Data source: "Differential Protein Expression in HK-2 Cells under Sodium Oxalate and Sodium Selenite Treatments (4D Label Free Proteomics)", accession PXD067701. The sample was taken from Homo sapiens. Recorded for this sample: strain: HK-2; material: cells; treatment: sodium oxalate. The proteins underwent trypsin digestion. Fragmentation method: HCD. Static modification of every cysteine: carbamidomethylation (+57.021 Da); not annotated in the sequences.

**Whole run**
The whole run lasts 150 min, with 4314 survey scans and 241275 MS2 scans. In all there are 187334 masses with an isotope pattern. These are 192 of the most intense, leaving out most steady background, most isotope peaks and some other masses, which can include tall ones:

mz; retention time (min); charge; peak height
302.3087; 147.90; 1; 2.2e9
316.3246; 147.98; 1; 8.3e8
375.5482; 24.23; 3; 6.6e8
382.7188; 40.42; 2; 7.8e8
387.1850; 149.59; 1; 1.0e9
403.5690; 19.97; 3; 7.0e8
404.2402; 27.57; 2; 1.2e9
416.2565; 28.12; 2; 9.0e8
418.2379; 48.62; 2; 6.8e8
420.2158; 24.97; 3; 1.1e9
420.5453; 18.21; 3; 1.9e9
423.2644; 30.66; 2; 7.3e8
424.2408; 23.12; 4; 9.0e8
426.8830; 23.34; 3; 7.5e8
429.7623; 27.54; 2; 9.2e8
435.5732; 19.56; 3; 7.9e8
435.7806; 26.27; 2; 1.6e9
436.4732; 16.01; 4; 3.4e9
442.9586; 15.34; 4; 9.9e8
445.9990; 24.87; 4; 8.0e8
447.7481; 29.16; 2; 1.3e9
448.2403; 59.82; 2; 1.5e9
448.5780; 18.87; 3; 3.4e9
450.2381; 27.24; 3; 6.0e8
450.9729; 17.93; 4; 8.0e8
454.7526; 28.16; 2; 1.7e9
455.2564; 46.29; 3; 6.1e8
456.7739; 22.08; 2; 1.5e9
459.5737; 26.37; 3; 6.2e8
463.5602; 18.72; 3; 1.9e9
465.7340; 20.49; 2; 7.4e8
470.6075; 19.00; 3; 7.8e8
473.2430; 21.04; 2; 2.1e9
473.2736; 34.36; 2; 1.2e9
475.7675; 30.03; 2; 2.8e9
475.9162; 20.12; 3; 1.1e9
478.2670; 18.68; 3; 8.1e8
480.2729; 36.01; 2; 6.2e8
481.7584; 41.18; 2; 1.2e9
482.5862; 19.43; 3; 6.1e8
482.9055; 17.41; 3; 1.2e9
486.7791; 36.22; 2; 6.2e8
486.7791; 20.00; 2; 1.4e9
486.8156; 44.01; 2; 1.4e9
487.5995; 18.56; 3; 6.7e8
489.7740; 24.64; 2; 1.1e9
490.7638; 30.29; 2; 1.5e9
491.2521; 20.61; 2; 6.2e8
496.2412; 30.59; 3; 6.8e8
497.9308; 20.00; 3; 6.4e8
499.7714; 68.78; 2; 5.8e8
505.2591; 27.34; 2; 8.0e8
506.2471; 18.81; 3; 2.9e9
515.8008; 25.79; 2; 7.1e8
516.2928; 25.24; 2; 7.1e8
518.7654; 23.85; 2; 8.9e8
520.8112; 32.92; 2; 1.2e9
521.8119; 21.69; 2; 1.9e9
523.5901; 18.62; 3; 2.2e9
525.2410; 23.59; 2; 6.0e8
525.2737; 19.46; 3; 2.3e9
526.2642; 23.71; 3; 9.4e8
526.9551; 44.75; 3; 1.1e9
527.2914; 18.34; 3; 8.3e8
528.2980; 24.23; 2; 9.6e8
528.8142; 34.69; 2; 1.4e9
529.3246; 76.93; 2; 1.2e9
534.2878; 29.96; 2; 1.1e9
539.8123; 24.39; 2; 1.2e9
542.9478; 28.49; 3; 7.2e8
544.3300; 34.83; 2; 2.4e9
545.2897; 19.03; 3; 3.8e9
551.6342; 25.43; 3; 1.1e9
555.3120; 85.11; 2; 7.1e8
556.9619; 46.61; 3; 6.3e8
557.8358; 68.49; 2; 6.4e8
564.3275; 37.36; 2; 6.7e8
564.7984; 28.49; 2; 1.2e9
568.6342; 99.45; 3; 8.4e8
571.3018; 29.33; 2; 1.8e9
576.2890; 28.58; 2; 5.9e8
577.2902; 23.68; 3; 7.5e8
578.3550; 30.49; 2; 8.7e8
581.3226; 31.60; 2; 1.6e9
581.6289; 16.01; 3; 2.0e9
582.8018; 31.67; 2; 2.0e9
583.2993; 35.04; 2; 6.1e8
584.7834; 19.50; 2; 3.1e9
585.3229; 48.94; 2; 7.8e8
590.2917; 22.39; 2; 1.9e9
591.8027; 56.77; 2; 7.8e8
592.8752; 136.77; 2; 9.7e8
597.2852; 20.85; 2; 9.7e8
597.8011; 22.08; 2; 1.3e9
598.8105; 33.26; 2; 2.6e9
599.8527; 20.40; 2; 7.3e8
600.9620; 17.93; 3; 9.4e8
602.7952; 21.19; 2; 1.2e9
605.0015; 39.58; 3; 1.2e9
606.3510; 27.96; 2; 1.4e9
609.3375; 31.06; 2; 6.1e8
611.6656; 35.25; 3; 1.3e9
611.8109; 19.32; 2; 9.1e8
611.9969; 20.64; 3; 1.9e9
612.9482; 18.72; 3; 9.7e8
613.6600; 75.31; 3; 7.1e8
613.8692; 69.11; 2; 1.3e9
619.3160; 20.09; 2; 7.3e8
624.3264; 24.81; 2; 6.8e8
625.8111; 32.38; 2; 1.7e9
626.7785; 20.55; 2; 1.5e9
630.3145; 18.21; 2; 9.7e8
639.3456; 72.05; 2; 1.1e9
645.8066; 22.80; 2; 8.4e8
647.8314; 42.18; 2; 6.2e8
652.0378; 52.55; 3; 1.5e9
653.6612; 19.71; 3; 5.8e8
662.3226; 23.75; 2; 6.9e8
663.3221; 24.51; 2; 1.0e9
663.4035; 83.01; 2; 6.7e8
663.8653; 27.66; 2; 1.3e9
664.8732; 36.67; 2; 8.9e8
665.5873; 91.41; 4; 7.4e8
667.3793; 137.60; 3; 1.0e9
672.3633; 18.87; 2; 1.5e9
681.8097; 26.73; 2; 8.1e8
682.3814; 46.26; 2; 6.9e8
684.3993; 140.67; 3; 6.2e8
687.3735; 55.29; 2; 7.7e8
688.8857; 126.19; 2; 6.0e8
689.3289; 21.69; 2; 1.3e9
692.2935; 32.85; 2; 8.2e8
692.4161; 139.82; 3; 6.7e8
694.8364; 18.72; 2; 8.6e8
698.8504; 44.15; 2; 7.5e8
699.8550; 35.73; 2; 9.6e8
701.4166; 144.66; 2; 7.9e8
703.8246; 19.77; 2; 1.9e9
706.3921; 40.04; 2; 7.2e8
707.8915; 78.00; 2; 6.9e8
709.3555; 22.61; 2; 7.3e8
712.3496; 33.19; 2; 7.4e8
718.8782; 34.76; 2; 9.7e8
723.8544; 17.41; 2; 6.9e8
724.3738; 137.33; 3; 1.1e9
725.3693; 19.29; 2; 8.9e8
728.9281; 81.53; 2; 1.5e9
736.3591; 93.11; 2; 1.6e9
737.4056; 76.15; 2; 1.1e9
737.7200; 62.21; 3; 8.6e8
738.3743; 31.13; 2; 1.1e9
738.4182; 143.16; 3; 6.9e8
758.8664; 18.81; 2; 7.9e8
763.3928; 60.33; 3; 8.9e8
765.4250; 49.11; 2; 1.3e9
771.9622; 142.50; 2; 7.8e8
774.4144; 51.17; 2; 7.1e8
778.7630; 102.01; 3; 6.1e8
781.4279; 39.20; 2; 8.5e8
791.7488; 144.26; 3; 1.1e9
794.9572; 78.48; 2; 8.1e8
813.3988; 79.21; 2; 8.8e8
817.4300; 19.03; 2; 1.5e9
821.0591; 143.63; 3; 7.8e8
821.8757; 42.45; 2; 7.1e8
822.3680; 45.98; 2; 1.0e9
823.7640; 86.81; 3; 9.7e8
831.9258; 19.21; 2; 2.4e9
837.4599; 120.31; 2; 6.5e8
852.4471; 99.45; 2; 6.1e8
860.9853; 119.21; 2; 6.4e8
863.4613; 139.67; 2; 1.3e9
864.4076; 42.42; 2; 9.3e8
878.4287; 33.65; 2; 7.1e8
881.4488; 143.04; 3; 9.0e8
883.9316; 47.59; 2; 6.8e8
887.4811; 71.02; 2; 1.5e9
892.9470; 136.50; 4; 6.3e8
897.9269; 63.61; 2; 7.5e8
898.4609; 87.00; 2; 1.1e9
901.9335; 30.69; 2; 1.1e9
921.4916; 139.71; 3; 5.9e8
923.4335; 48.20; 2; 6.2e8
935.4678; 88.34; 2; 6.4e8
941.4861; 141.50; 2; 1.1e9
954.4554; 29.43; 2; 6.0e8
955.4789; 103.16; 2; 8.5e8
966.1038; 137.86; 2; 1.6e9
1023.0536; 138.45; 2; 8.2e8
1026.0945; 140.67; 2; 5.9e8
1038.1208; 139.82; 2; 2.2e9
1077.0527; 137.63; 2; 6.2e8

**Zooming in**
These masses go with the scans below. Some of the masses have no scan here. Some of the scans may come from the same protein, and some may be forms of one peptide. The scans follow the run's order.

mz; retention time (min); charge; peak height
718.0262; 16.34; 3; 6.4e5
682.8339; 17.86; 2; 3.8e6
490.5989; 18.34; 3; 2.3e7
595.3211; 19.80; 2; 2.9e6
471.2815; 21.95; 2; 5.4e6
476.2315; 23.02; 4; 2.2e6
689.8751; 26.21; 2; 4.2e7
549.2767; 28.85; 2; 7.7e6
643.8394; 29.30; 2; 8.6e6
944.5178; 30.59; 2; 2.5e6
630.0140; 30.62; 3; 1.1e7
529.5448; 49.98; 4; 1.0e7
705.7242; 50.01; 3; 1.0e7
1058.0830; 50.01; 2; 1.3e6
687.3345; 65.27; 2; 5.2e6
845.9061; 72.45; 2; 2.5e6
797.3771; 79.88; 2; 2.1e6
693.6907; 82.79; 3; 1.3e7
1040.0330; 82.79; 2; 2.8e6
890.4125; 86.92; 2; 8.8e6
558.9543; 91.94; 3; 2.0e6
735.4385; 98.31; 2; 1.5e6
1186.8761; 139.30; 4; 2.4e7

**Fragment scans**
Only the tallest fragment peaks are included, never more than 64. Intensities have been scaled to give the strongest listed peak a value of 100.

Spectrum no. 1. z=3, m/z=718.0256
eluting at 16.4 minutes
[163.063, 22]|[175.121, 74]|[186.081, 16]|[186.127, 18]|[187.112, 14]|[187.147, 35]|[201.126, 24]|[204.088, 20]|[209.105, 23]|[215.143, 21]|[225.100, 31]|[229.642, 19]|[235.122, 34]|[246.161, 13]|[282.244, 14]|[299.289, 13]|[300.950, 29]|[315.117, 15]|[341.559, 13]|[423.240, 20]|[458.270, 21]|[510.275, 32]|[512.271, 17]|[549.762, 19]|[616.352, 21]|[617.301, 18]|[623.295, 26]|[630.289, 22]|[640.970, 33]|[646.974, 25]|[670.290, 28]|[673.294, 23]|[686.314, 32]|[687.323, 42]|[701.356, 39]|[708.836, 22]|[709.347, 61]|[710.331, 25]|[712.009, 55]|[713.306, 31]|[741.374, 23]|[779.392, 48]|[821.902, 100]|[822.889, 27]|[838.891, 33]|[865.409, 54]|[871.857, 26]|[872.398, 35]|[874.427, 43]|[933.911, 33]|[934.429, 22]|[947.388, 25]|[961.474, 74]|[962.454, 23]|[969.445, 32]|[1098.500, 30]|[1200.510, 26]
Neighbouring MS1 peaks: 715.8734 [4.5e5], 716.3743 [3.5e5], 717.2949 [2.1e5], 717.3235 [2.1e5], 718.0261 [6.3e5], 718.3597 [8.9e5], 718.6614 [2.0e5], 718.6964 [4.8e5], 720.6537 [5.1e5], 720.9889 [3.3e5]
Interpretation: TLAHSPATSSTHSEEGAEAIR (90%)
Peak assignments:
175.121 y(1)
616.352 y(6)
874.427 y(8)
961.474 y(9)
1098.500 y(10)
549.762 y(10)++
687.323 y(13)++
821.902 y(16)++
865.409 y(17)++
969.445 y(19)++
215.143 b(2)
423.240 b(4)
510.275 b(5)
779.392 b(8)
187.147 a(2)
712.009 p-H2O+++
209.105 AH internal
225.100 HS internal

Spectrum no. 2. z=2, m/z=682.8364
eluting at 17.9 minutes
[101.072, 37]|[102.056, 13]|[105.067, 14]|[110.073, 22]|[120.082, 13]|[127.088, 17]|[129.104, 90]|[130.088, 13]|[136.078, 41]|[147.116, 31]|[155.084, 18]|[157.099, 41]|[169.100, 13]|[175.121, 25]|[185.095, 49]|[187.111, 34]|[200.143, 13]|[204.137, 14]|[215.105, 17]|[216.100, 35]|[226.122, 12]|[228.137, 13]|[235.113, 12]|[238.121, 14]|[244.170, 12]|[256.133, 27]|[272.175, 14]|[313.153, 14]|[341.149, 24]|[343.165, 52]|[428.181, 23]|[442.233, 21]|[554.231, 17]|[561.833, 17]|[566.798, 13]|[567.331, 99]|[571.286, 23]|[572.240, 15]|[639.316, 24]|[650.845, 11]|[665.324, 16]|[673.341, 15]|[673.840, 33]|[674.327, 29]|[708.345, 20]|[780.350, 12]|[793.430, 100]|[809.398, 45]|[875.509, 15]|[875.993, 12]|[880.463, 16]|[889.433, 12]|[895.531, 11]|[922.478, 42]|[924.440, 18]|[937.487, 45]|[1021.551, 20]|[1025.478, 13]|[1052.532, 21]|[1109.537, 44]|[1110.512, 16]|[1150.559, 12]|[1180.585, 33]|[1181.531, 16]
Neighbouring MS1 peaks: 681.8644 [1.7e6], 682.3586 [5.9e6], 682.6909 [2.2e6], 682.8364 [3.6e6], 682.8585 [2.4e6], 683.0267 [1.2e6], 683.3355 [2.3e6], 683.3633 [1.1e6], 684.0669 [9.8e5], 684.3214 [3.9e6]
Interpretation: SPAGDGSPEPPTPR (99%)
Peak assignments:
175.121 y(1)
272.175 y(2)
567.331 y(5)
793.430 y(7)
880.463 y(8)
937.487 y(9)
1109.537 y(11)
1180.585 y(12)
639.316 y(13)++
185.095 b(2)
256.133 b(3)
313.153 b(4)
428.181 b(5)
572.240 b(7)
238.121 b(3)-H2O
554.231 b(7)-H2O
157.099 a(2)
228.137 a(3)
674.327 p-NH3++
226.122 PAG internal
341.149 PAGD internal
102.056 E immonium

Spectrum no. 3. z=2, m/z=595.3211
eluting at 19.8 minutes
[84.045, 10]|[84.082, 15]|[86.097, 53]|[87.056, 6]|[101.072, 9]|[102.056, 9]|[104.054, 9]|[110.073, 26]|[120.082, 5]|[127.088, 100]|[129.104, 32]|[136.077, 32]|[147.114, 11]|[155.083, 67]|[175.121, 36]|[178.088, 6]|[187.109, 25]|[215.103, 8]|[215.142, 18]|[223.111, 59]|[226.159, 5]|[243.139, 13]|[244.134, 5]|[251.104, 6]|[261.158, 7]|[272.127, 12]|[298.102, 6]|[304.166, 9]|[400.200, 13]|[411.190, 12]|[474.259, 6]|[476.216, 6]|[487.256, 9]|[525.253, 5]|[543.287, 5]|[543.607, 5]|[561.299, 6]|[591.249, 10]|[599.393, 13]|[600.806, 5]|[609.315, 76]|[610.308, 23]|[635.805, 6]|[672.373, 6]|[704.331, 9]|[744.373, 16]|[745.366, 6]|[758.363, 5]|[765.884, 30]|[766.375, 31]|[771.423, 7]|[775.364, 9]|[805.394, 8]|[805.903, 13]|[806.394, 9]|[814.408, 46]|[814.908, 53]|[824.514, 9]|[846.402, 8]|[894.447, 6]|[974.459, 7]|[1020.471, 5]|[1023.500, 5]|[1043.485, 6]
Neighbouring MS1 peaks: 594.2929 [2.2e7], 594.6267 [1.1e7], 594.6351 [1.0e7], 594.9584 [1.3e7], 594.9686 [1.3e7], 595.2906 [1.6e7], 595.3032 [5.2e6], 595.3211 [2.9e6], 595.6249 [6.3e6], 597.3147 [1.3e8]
Interpretation: TIIGTERDER (80%)
Peak assignments:
175.121 y(1)
304.166 y(2)
704.331 y(5)
805.394 y(6)
215.142 b(2)
84.045 E-H2O immonium
86.097 L/I immonium
102.056 E immonium

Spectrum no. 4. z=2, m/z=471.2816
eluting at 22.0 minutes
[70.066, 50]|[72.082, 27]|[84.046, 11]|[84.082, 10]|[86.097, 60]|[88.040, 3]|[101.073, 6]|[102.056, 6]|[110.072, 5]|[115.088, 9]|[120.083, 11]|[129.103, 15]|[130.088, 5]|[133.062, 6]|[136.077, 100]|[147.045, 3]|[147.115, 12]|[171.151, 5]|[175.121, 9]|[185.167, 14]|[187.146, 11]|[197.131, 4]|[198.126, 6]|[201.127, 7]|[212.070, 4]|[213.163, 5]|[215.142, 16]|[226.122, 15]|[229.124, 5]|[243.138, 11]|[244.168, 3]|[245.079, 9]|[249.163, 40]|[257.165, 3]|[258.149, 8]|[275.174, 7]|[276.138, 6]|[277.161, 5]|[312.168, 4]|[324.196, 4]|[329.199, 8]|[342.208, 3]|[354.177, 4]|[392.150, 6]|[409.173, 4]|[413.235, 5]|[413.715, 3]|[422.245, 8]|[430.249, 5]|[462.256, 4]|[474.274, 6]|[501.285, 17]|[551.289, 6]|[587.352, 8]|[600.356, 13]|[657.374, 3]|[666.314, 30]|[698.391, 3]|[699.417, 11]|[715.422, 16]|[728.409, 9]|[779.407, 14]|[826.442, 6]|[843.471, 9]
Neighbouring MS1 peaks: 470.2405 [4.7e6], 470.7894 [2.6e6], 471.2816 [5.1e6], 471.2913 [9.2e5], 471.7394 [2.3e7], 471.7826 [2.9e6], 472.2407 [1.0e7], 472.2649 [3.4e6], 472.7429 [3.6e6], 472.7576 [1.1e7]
Interpretation: EIVVATPGR (85%)
Peak assignments:
175.121 y(1)
329.199 y(3)
430.249 y(4)
501.285 y(5)
600.356 y(6)
699.417 y(7)
243.138 b(2)
342.208 b(3)
312.168 y(3)-NH3
324.196 b(3)-H2O
102.056 a(1)
215.142 a(2)
70.066 P immonium
72.082 V immonium
84.046 E-H2O immonium
86.097 L/I immonium

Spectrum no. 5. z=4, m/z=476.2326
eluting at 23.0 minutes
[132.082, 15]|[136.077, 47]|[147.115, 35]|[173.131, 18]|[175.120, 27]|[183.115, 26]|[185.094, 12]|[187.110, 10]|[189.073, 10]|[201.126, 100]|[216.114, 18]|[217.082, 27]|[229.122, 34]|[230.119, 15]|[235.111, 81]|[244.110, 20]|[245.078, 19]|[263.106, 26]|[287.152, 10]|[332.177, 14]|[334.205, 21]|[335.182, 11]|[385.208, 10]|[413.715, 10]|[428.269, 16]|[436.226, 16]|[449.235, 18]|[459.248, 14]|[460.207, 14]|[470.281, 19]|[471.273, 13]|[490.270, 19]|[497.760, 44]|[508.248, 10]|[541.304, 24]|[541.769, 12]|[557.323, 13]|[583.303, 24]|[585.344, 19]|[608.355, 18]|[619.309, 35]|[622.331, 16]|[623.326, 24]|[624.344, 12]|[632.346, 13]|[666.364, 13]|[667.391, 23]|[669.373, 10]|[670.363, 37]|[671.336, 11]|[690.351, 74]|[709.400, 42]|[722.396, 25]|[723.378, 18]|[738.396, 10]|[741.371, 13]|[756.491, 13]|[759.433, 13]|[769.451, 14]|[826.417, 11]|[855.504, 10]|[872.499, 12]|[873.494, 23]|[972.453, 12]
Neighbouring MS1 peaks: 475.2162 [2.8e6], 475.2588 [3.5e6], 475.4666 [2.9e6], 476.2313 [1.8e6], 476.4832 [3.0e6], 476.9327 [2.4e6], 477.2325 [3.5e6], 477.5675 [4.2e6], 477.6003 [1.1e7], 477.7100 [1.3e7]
Interpretation: GWYDADLSPAGHEEAKR (90%)
Peak assignments:
175.120 y(1)
632.346 y(5)
385.208 y(6)++
826.417 y(7)
413.715 y(7)++
449.235 y(8)++
497.760 y(9)++
332.177 y(9)+++
244.110 b(2)
216.114 a(2)
136.077 Y immonium

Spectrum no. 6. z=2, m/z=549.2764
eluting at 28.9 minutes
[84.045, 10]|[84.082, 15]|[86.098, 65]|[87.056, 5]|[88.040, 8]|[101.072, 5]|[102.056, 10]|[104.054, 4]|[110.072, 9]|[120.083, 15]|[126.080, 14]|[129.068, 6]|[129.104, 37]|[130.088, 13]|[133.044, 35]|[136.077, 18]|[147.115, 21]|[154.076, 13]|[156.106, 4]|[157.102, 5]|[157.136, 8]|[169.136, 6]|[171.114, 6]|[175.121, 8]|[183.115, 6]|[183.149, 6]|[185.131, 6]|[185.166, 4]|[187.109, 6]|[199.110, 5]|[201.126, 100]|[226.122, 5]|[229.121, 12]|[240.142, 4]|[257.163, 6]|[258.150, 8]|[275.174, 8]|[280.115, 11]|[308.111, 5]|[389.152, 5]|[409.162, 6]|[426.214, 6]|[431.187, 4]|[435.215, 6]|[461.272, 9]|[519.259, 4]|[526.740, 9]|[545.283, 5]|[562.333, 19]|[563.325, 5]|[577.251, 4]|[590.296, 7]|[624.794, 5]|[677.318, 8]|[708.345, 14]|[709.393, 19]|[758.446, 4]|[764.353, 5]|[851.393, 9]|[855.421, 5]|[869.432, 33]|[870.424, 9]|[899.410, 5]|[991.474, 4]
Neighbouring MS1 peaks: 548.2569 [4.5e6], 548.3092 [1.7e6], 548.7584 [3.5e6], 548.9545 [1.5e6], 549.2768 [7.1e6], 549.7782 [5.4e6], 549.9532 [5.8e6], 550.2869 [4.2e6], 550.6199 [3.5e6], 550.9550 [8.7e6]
Interpretation: DICFTSVQK (98%)
Peak assignments:
147.115 y(1)
275.174 y(2)
461.272 y(4)
562.333 y(5)
709.393 y(6)
869.432 y(7)
435.215 y(7)++
229.121 b(2)
389.152 b(3)
129.104 y(1)-H2O
130.088 y(1)-NH3
257.163 y(2)-H2O
258.150 y(2)-NH3
426.214 y(7)-H2O++
88.040 a(1)
201.126 a(2)
187.109 SV internal
280.115 CF-CO internal
308.111 CF internal
84.045 Q-NH3 immonium
84.082 K-NH3 immonium
86.098 L/I immonium
101.072 Q immonium
120.083 F immonium
133.044 C(cam) immonium

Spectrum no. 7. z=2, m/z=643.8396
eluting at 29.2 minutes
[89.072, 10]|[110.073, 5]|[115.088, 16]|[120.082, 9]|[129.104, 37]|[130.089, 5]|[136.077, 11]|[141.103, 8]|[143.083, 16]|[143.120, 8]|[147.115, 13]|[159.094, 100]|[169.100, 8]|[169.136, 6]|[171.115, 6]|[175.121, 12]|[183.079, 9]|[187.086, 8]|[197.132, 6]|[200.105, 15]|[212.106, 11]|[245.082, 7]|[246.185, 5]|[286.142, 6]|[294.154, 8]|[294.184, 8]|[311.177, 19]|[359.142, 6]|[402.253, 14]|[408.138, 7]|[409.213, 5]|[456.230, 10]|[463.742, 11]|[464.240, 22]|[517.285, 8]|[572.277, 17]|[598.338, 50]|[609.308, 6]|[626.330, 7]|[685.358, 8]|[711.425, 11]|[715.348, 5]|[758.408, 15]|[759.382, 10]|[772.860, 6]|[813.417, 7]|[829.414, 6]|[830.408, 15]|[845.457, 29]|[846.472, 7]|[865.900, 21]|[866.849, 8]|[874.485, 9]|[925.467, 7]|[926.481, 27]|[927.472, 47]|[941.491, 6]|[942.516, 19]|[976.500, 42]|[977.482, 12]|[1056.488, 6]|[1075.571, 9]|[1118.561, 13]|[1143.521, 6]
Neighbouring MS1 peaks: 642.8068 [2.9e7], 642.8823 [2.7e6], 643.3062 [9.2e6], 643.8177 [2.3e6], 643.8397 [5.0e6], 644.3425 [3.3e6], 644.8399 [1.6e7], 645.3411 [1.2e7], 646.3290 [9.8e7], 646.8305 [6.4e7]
Interpretation: NPVMSLQDQVR (99%)
Peak assignments:
175.121 y(1)
402.253 y(3)
517.285 y(4)
845.457 y(7)
976.500 y(8)
1075.571 y(9)
212.106 b(2)
311.177 b(3)

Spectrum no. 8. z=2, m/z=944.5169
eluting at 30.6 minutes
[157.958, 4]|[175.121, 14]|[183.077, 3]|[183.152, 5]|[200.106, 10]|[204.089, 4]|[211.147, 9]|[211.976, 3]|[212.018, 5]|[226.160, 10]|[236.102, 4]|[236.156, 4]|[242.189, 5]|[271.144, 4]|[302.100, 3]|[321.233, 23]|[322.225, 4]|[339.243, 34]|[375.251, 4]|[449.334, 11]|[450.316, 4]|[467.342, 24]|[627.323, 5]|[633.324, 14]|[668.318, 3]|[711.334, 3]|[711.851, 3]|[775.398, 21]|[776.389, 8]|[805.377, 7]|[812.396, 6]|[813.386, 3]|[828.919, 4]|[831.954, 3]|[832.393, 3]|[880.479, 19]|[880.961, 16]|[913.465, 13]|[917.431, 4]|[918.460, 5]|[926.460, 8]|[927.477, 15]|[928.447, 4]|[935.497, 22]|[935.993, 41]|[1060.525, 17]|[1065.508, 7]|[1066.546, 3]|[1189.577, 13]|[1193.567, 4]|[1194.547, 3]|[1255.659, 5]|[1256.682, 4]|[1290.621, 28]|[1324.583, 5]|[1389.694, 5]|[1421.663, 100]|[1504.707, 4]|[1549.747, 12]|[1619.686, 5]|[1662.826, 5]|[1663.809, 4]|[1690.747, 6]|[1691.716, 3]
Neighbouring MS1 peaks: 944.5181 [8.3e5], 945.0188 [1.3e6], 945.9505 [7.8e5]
Interpretation: KPIKPMQFLGDEETVR (99%)
Peak assignments:
175.121 y(1)
633.324 y(5)
805.377 y(7)
918.460 y(8)
1065.508 y(9)
1193.567 y(10)
1421.663 y(12)
711.334 y(12)++
1549.747 y(13)
775.398 y(13)++
1662.826 y(14)
226.160 b(2)
339.243 b(3)
467.342 b(4)
321.233 b(3)-H2O
449.334 b(4)-H2O
450.316 b(4)-NH3
935.497 p-H2O++
935.993 p-NH3++
183.152 PI-CO internal
211.147 PI internal
242.189 IK internal
302.100 GDE internal

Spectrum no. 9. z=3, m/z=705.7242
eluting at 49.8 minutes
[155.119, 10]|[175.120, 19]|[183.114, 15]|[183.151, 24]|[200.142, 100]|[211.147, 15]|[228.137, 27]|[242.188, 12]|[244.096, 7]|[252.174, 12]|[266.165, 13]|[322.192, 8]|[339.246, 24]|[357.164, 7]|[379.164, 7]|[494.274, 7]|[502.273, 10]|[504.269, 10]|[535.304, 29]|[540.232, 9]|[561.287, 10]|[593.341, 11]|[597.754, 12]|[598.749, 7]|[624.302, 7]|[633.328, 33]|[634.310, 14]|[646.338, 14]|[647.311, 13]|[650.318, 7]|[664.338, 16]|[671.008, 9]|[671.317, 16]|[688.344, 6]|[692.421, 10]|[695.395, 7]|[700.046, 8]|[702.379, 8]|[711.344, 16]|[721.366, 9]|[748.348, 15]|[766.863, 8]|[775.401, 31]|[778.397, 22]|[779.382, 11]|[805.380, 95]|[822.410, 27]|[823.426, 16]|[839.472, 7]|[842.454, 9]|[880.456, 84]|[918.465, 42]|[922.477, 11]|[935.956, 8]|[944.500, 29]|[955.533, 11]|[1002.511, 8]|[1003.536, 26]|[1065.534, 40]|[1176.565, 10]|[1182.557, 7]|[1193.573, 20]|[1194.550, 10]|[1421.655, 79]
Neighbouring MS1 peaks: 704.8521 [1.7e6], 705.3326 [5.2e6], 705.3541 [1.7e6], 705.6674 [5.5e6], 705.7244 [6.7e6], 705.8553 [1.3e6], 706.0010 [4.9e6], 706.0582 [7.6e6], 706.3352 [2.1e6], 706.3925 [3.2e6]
Compared with scan 8, this peptide measures about 227.13 Da heavier. The peaks in common include that scan's y(1), y(5), y(7), y(8), y(10), y(12), y(12)++ and y(13)++.
Interpretation: NLKPIKPMQFLGDEETVR (99%)
Peak assignments:
175.120 y(1)
504.269 y(4)
633.328 y(5)
748.348 y(6)
805.380 y(7)
918.465 y(8)
1065.534 y(9)
1193.573 y(10)
1421.655 y(12)
711.344 y(12)++
775.401 y(13)++
880.456 y(15)++
944.500 y(16)++
228.137 b(2)
1176.565 y(10)-NH3
766.863 y(13)-NH3++
823.426 y(14)-NH3++
200.142 a(2)
700.046 p-NH3+++
183.151 PI-CO internal
211.147 PI internal
242.188 LK internal
357.164 PMQ internal
695.395 PIKPMQ internal

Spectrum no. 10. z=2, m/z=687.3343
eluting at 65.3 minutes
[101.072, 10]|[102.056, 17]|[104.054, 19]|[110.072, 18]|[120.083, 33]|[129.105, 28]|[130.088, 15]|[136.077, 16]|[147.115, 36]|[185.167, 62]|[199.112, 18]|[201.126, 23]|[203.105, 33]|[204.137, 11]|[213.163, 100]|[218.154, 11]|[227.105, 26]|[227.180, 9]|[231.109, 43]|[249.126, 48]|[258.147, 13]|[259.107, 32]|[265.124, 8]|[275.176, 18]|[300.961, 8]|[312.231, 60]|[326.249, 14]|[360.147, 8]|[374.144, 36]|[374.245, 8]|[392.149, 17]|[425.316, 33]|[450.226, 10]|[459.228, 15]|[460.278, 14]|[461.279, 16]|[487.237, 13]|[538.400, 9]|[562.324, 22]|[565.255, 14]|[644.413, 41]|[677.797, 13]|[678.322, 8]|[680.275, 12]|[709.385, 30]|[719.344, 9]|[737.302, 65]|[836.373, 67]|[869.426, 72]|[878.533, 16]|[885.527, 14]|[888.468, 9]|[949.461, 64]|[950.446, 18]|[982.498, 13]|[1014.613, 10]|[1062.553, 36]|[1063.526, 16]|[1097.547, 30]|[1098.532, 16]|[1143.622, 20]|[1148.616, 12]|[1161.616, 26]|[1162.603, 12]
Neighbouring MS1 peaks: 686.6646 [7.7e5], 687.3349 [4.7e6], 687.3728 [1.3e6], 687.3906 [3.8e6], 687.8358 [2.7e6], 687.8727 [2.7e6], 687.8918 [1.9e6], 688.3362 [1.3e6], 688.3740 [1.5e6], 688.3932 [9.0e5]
Relative to scan 6, the neutral mass is about 276.12 Da heavier. Recurring here: that scan's y(1), y(2), y(4), y(5), y(6) and y(7).
Interpretation: EFDICFTSVQK (99%)
Peak assignments:
147.115 y(1)
275.176 y(2)
374.245 y(3)
461.279 y(4)
562.324 y(5)
709.385 y(6)
869.426 y(7)
982.498 y(8)
1097.547 y(9)
392.149 b(3)
129.105 y(1)-H2O
130.088 y(1)-NH3
258.147 y(2)-NH3
259.107 b(2)-H2O
374.144 b(3)-H2O
102.056 a(1)
249.126 a(2)
678.322 p-H2O++
101.072 Q immonium
120.083 F immonium

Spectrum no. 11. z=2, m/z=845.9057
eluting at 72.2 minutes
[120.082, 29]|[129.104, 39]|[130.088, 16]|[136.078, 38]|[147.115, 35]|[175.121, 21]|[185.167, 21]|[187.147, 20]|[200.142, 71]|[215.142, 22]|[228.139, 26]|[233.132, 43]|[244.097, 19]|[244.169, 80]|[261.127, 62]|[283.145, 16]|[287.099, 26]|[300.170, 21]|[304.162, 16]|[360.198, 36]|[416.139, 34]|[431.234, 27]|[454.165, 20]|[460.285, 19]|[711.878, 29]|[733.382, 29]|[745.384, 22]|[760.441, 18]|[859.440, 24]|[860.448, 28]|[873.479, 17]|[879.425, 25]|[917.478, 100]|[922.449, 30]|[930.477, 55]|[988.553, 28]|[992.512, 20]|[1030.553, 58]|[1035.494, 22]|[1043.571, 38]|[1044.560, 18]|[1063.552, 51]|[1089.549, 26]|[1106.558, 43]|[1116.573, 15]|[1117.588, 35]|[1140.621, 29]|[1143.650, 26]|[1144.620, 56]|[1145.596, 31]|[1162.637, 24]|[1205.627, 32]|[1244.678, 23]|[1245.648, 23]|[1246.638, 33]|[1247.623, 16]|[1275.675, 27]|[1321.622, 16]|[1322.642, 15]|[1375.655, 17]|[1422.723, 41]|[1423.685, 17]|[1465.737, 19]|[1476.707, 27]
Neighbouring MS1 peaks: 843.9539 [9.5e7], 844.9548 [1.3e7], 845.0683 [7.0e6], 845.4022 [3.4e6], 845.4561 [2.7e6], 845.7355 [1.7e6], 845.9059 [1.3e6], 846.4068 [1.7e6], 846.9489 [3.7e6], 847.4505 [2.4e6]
Interpretation: DGNEMTLADCNLLPK (99%)
Peak assignments:
147.115 y(1)
244.169 y(2)
859.440 y(7)
930.477 y(8)
1043.571 y(9)
1144.620 y(10)
1275.675 y(11)
287.099 b(3)
416.139 b(4)
129.104 y(1)-H2O
130.088 y(1)-NH3

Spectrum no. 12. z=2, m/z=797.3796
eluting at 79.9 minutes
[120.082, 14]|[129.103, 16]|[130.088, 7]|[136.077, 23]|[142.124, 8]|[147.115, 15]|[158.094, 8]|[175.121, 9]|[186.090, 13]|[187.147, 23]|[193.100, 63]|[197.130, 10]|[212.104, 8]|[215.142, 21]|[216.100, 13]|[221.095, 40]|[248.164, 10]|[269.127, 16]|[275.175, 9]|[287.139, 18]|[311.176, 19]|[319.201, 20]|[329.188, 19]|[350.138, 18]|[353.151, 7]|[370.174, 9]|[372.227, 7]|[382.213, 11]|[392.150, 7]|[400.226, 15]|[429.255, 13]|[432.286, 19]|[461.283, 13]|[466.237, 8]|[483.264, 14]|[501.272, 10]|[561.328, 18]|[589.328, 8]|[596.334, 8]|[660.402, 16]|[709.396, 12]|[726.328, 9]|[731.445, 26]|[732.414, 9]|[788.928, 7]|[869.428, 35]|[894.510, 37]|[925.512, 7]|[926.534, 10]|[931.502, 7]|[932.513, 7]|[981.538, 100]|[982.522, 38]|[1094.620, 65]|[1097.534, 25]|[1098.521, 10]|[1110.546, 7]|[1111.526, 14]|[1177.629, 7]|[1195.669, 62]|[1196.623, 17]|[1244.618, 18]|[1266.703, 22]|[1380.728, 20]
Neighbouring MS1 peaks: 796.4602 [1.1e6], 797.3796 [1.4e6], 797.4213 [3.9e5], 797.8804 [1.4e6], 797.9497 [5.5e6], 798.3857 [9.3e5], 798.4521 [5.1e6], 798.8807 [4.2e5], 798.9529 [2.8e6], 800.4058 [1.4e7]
Relative to scan 10, this peptide measures about 220.09 Da heavier. The peaks in common include that scan's y(1), y(2), y(6), y(7) and y(9).
Interpretation: GYEFDICFTSVQK (99%)
Peak assignments:
147.115 y(1)
275.175 y(2)
709.396 y(6)
869.428 y(7)
982.522 y(8)
1097.534 y(9)
1244.618 y(10)
221.095 b(2)
350.138 b(3)
129.103 y(1)-H2O
130.088 y(1)-NH3
193.100 a(2)
392.150 EFD internal
120.082 F immonium
136.077 Y immonium

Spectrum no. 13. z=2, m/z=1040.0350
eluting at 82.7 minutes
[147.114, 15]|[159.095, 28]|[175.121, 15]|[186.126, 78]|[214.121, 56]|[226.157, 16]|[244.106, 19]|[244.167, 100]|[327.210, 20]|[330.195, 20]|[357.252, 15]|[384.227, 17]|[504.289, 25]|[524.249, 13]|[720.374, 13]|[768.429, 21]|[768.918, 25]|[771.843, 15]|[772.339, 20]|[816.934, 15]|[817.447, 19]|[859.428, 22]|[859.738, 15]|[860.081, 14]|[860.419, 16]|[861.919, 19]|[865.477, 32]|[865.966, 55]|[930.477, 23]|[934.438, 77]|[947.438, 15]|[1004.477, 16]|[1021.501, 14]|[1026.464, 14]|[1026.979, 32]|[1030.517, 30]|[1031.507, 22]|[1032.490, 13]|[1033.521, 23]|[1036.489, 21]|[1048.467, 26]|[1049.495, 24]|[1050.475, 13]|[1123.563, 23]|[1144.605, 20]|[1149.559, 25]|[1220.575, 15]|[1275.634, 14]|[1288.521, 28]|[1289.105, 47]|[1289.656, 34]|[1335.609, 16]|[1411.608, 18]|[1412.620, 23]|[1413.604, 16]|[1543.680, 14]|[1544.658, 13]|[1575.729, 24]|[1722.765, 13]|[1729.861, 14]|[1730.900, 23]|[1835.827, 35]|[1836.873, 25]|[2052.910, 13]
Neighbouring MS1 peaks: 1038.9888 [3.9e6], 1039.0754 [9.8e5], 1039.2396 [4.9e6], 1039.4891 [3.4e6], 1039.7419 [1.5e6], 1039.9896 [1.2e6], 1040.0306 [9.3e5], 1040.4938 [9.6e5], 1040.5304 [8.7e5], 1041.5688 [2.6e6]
Relative to scan 11, this peptide measures about 388.26 Da heavier. Shared peaks include that scan's y(1), y(2), y(7), y(8) and y(10).
Interpretation: KFLDGNEMTLADCNLLPK (99%)
Peak assignments:
147.114 y(1)
244.167 y(2)
357.252 y(3)
859.428 y(7)
930.477 y(8)
1144.605 y(10)
1275.634 y(11)
1575.729 y(14)
504.289 b(4)
1036.489 b(9)
1149.559 b(10)
1220.575 b(11)
1335.609 b(12)
1722.765 b(15)
226.157 y(2)-H2O
1031.507 p-NH3++

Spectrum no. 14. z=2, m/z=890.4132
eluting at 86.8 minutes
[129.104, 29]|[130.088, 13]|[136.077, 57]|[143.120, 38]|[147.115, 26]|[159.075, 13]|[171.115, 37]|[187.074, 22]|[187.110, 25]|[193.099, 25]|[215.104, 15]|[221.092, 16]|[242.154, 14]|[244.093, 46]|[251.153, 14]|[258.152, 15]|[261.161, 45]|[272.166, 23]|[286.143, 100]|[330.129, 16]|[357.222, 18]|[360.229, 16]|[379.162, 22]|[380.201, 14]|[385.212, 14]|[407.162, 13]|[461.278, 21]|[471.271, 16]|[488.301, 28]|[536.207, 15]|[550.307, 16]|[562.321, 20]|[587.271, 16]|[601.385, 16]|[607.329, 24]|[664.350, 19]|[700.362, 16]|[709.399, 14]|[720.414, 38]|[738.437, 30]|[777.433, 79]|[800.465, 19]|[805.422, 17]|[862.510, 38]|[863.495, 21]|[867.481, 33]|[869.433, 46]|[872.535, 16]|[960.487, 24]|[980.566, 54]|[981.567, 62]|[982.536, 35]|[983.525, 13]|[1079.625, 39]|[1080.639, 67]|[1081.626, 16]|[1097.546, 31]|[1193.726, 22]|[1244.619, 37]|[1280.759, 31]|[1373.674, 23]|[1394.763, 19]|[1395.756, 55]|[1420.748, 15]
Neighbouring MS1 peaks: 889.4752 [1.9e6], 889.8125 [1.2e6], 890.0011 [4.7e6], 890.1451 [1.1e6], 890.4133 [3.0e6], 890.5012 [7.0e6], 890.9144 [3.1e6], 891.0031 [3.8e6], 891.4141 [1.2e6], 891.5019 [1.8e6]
Against scan 12, the neutral mass is about 186.07 Da heavier. The peaks in common include that scan's y(1), y(6), y(7), y(9) and y(10). Moved by the same mass: that scan's b(2) to 407.162 (b(4) here), b(3) to 536.207 (b(5) here).
Interpretation: DAGYEFDICFTSVQK (99%)
Peak assignments:
147.115 y(1)
461.278 y(4)
562.321 y(5)
709.399 y(6)
869.433 y(7)
1097.546 y(9)
1244.619 y(10)
1373.674 y(11)
187.074 b(2)
244.093 b(3)
407.162 b(4)
536.207 b(5)
129.104 y(1)-H2O
130.088 y(1)-NH3
258.152 y(2)-NH3
357.222 y(3)-NH3
136.077 Y immonium
Probably mixed in: GLDVDSLVIEHIQVNK/2 at m/z 890.00, with b(2) 171.115, y(2) 261.161, b(3) 286.143, y(3) 360.229, b(4) 385.212, b(7) 700.362, y(6) 738.437, y(7) 867.481, y(8) 980.566

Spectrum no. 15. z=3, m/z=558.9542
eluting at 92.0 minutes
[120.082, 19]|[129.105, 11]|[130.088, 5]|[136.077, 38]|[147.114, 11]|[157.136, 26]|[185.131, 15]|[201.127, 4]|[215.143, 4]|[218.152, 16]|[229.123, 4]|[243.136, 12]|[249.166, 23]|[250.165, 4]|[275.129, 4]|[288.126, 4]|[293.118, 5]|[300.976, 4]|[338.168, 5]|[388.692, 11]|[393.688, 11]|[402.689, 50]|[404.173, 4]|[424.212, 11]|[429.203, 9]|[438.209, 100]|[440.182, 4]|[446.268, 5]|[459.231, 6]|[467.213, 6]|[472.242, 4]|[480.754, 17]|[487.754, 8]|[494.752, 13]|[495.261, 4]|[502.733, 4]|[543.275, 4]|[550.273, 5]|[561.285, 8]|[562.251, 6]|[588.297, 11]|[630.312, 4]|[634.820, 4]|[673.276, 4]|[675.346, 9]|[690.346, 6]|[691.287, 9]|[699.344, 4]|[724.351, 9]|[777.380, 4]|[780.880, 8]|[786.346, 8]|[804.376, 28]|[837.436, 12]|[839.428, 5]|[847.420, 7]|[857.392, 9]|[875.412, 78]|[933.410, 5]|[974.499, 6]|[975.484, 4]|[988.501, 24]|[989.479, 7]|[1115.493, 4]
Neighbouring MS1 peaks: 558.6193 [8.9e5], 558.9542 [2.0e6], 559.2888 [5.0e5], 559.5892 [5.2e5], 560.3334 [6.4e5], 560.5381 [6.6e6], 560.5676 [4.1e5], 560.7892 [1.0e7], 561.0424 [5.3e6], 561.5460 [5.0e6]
Interpretation: not identified

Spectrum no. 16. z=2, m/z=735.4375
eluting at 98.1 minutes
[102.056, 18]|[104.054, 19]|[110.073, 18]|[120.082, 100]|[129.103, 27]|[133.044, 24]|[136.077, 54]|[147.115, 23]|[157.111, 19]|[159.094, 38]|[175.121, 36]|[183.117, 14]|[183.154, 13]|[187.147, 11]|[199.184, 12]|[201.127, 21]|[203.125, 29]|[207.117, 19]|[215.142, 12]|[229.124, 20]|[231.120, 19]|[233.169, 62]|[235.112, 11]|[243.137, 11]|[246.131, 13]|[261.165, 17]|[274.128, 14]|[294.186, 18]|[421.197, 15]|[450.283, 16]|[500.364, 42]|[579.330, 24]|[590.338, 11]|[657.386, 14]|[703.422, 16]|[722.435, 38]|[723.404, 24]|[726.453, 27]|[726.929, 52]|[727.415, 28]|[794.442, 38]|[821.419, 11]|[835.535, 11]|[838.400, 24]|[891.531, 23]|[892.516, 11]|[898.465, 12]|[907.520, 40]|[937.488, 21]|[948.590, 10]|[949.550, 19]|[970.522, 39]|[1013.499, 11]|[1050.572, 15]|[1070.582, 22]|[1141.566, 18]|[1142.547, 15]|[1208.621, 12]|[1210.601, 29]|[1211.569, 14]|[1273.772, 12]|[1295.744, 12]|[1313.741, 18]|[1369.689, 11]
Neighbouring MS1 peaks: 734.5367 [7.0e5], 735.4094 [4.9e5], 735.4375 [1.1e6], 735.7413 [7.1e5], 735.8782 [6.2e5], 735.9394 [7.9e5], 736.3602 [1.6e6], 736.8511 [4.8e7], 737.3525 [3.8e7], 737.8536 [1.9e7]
Interpretation: RPPLDIYDVLIR (55%)
Peak assignments:
175.121 y(1)
500.364 y(4)
891.531 y(7)
1313.741 y(11)
657.386 y(11)++
579.330 b(5)
970.522 b(8)
1295.744 b(11)
157.111 y(1)-H2O
726.929 p-NH3++
136.077 Y immonium

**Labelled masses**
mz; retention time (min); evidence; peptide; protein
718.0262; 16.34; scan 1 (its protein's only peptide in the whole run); TLAHSPATSSTHSEEGAEAIR; AP5Z1 (rests on one peptide)
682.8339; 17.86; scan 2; SPAGDGSPEPPTPR; NOL6
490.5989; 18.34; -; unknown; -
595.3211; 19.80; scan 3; TIIGTERDER (uncertain); PUS1, if the peptide is right
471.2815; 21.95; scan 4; EIVVATPGR; DDX24
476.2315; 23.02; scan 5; GWYDADLSPAGHEEAKR; PGAM1
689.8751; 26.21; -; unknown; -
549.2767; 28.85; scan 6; DICFTSVQK; PGAM1
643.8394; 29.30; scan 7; NPVMSLQDQVR; HS2ST1
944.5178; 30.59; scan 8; KPIKPMQFLGDEETVR; PGAM1
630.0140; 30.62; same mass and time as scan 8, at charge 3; KPIKPMQFLGDEETVR; PGAM1
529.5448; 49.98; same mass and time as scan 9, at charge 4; NLKPIKPMQFLGDEETVR; PGAM1
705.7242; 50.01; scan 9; NLKPIKPMQFLGDEETVR; PGAM1
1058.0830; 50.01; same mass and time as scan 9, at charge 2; NLKPIKPMQFLGDEETVR; PGAM1
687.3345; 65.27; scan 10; EFDICFTSVQK; PGAM1
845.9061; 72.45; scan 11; DGNEMTLADCNLLPK; CLIC4
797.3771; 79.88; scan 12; GYEFDICFTSVQK; PGAM1
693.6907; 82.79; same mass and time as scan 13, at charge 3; KFLDGNEMTLADCNLLPK; CLIC4
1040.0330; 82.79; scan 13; KFLDGNEMTLADCNLLPK; CLIC4
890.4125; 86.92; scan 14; DAGYEFDICFTSVQK; PGAM1
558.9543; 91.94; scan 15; unknown; -
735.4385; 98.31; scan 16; RPPLDIYDVLIR (uncertain); NOL6, if the peptide is right
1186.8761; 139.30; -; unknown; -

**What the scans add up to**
- Scans 5, 6, 8, 9, 10, 12 and 14: 7 peptides of Phosphoglycerate mutase 1 (PGAM1, P18669). These scans cover residues 24-40, 47-61 and 223-240 of its 254 residues.
- Scans 11 and 13: 2 peptides of Chloride intracellular channel protein 4 (CLIC4, Q9Y696). These scans cover residues 177-194 of its 253 residues.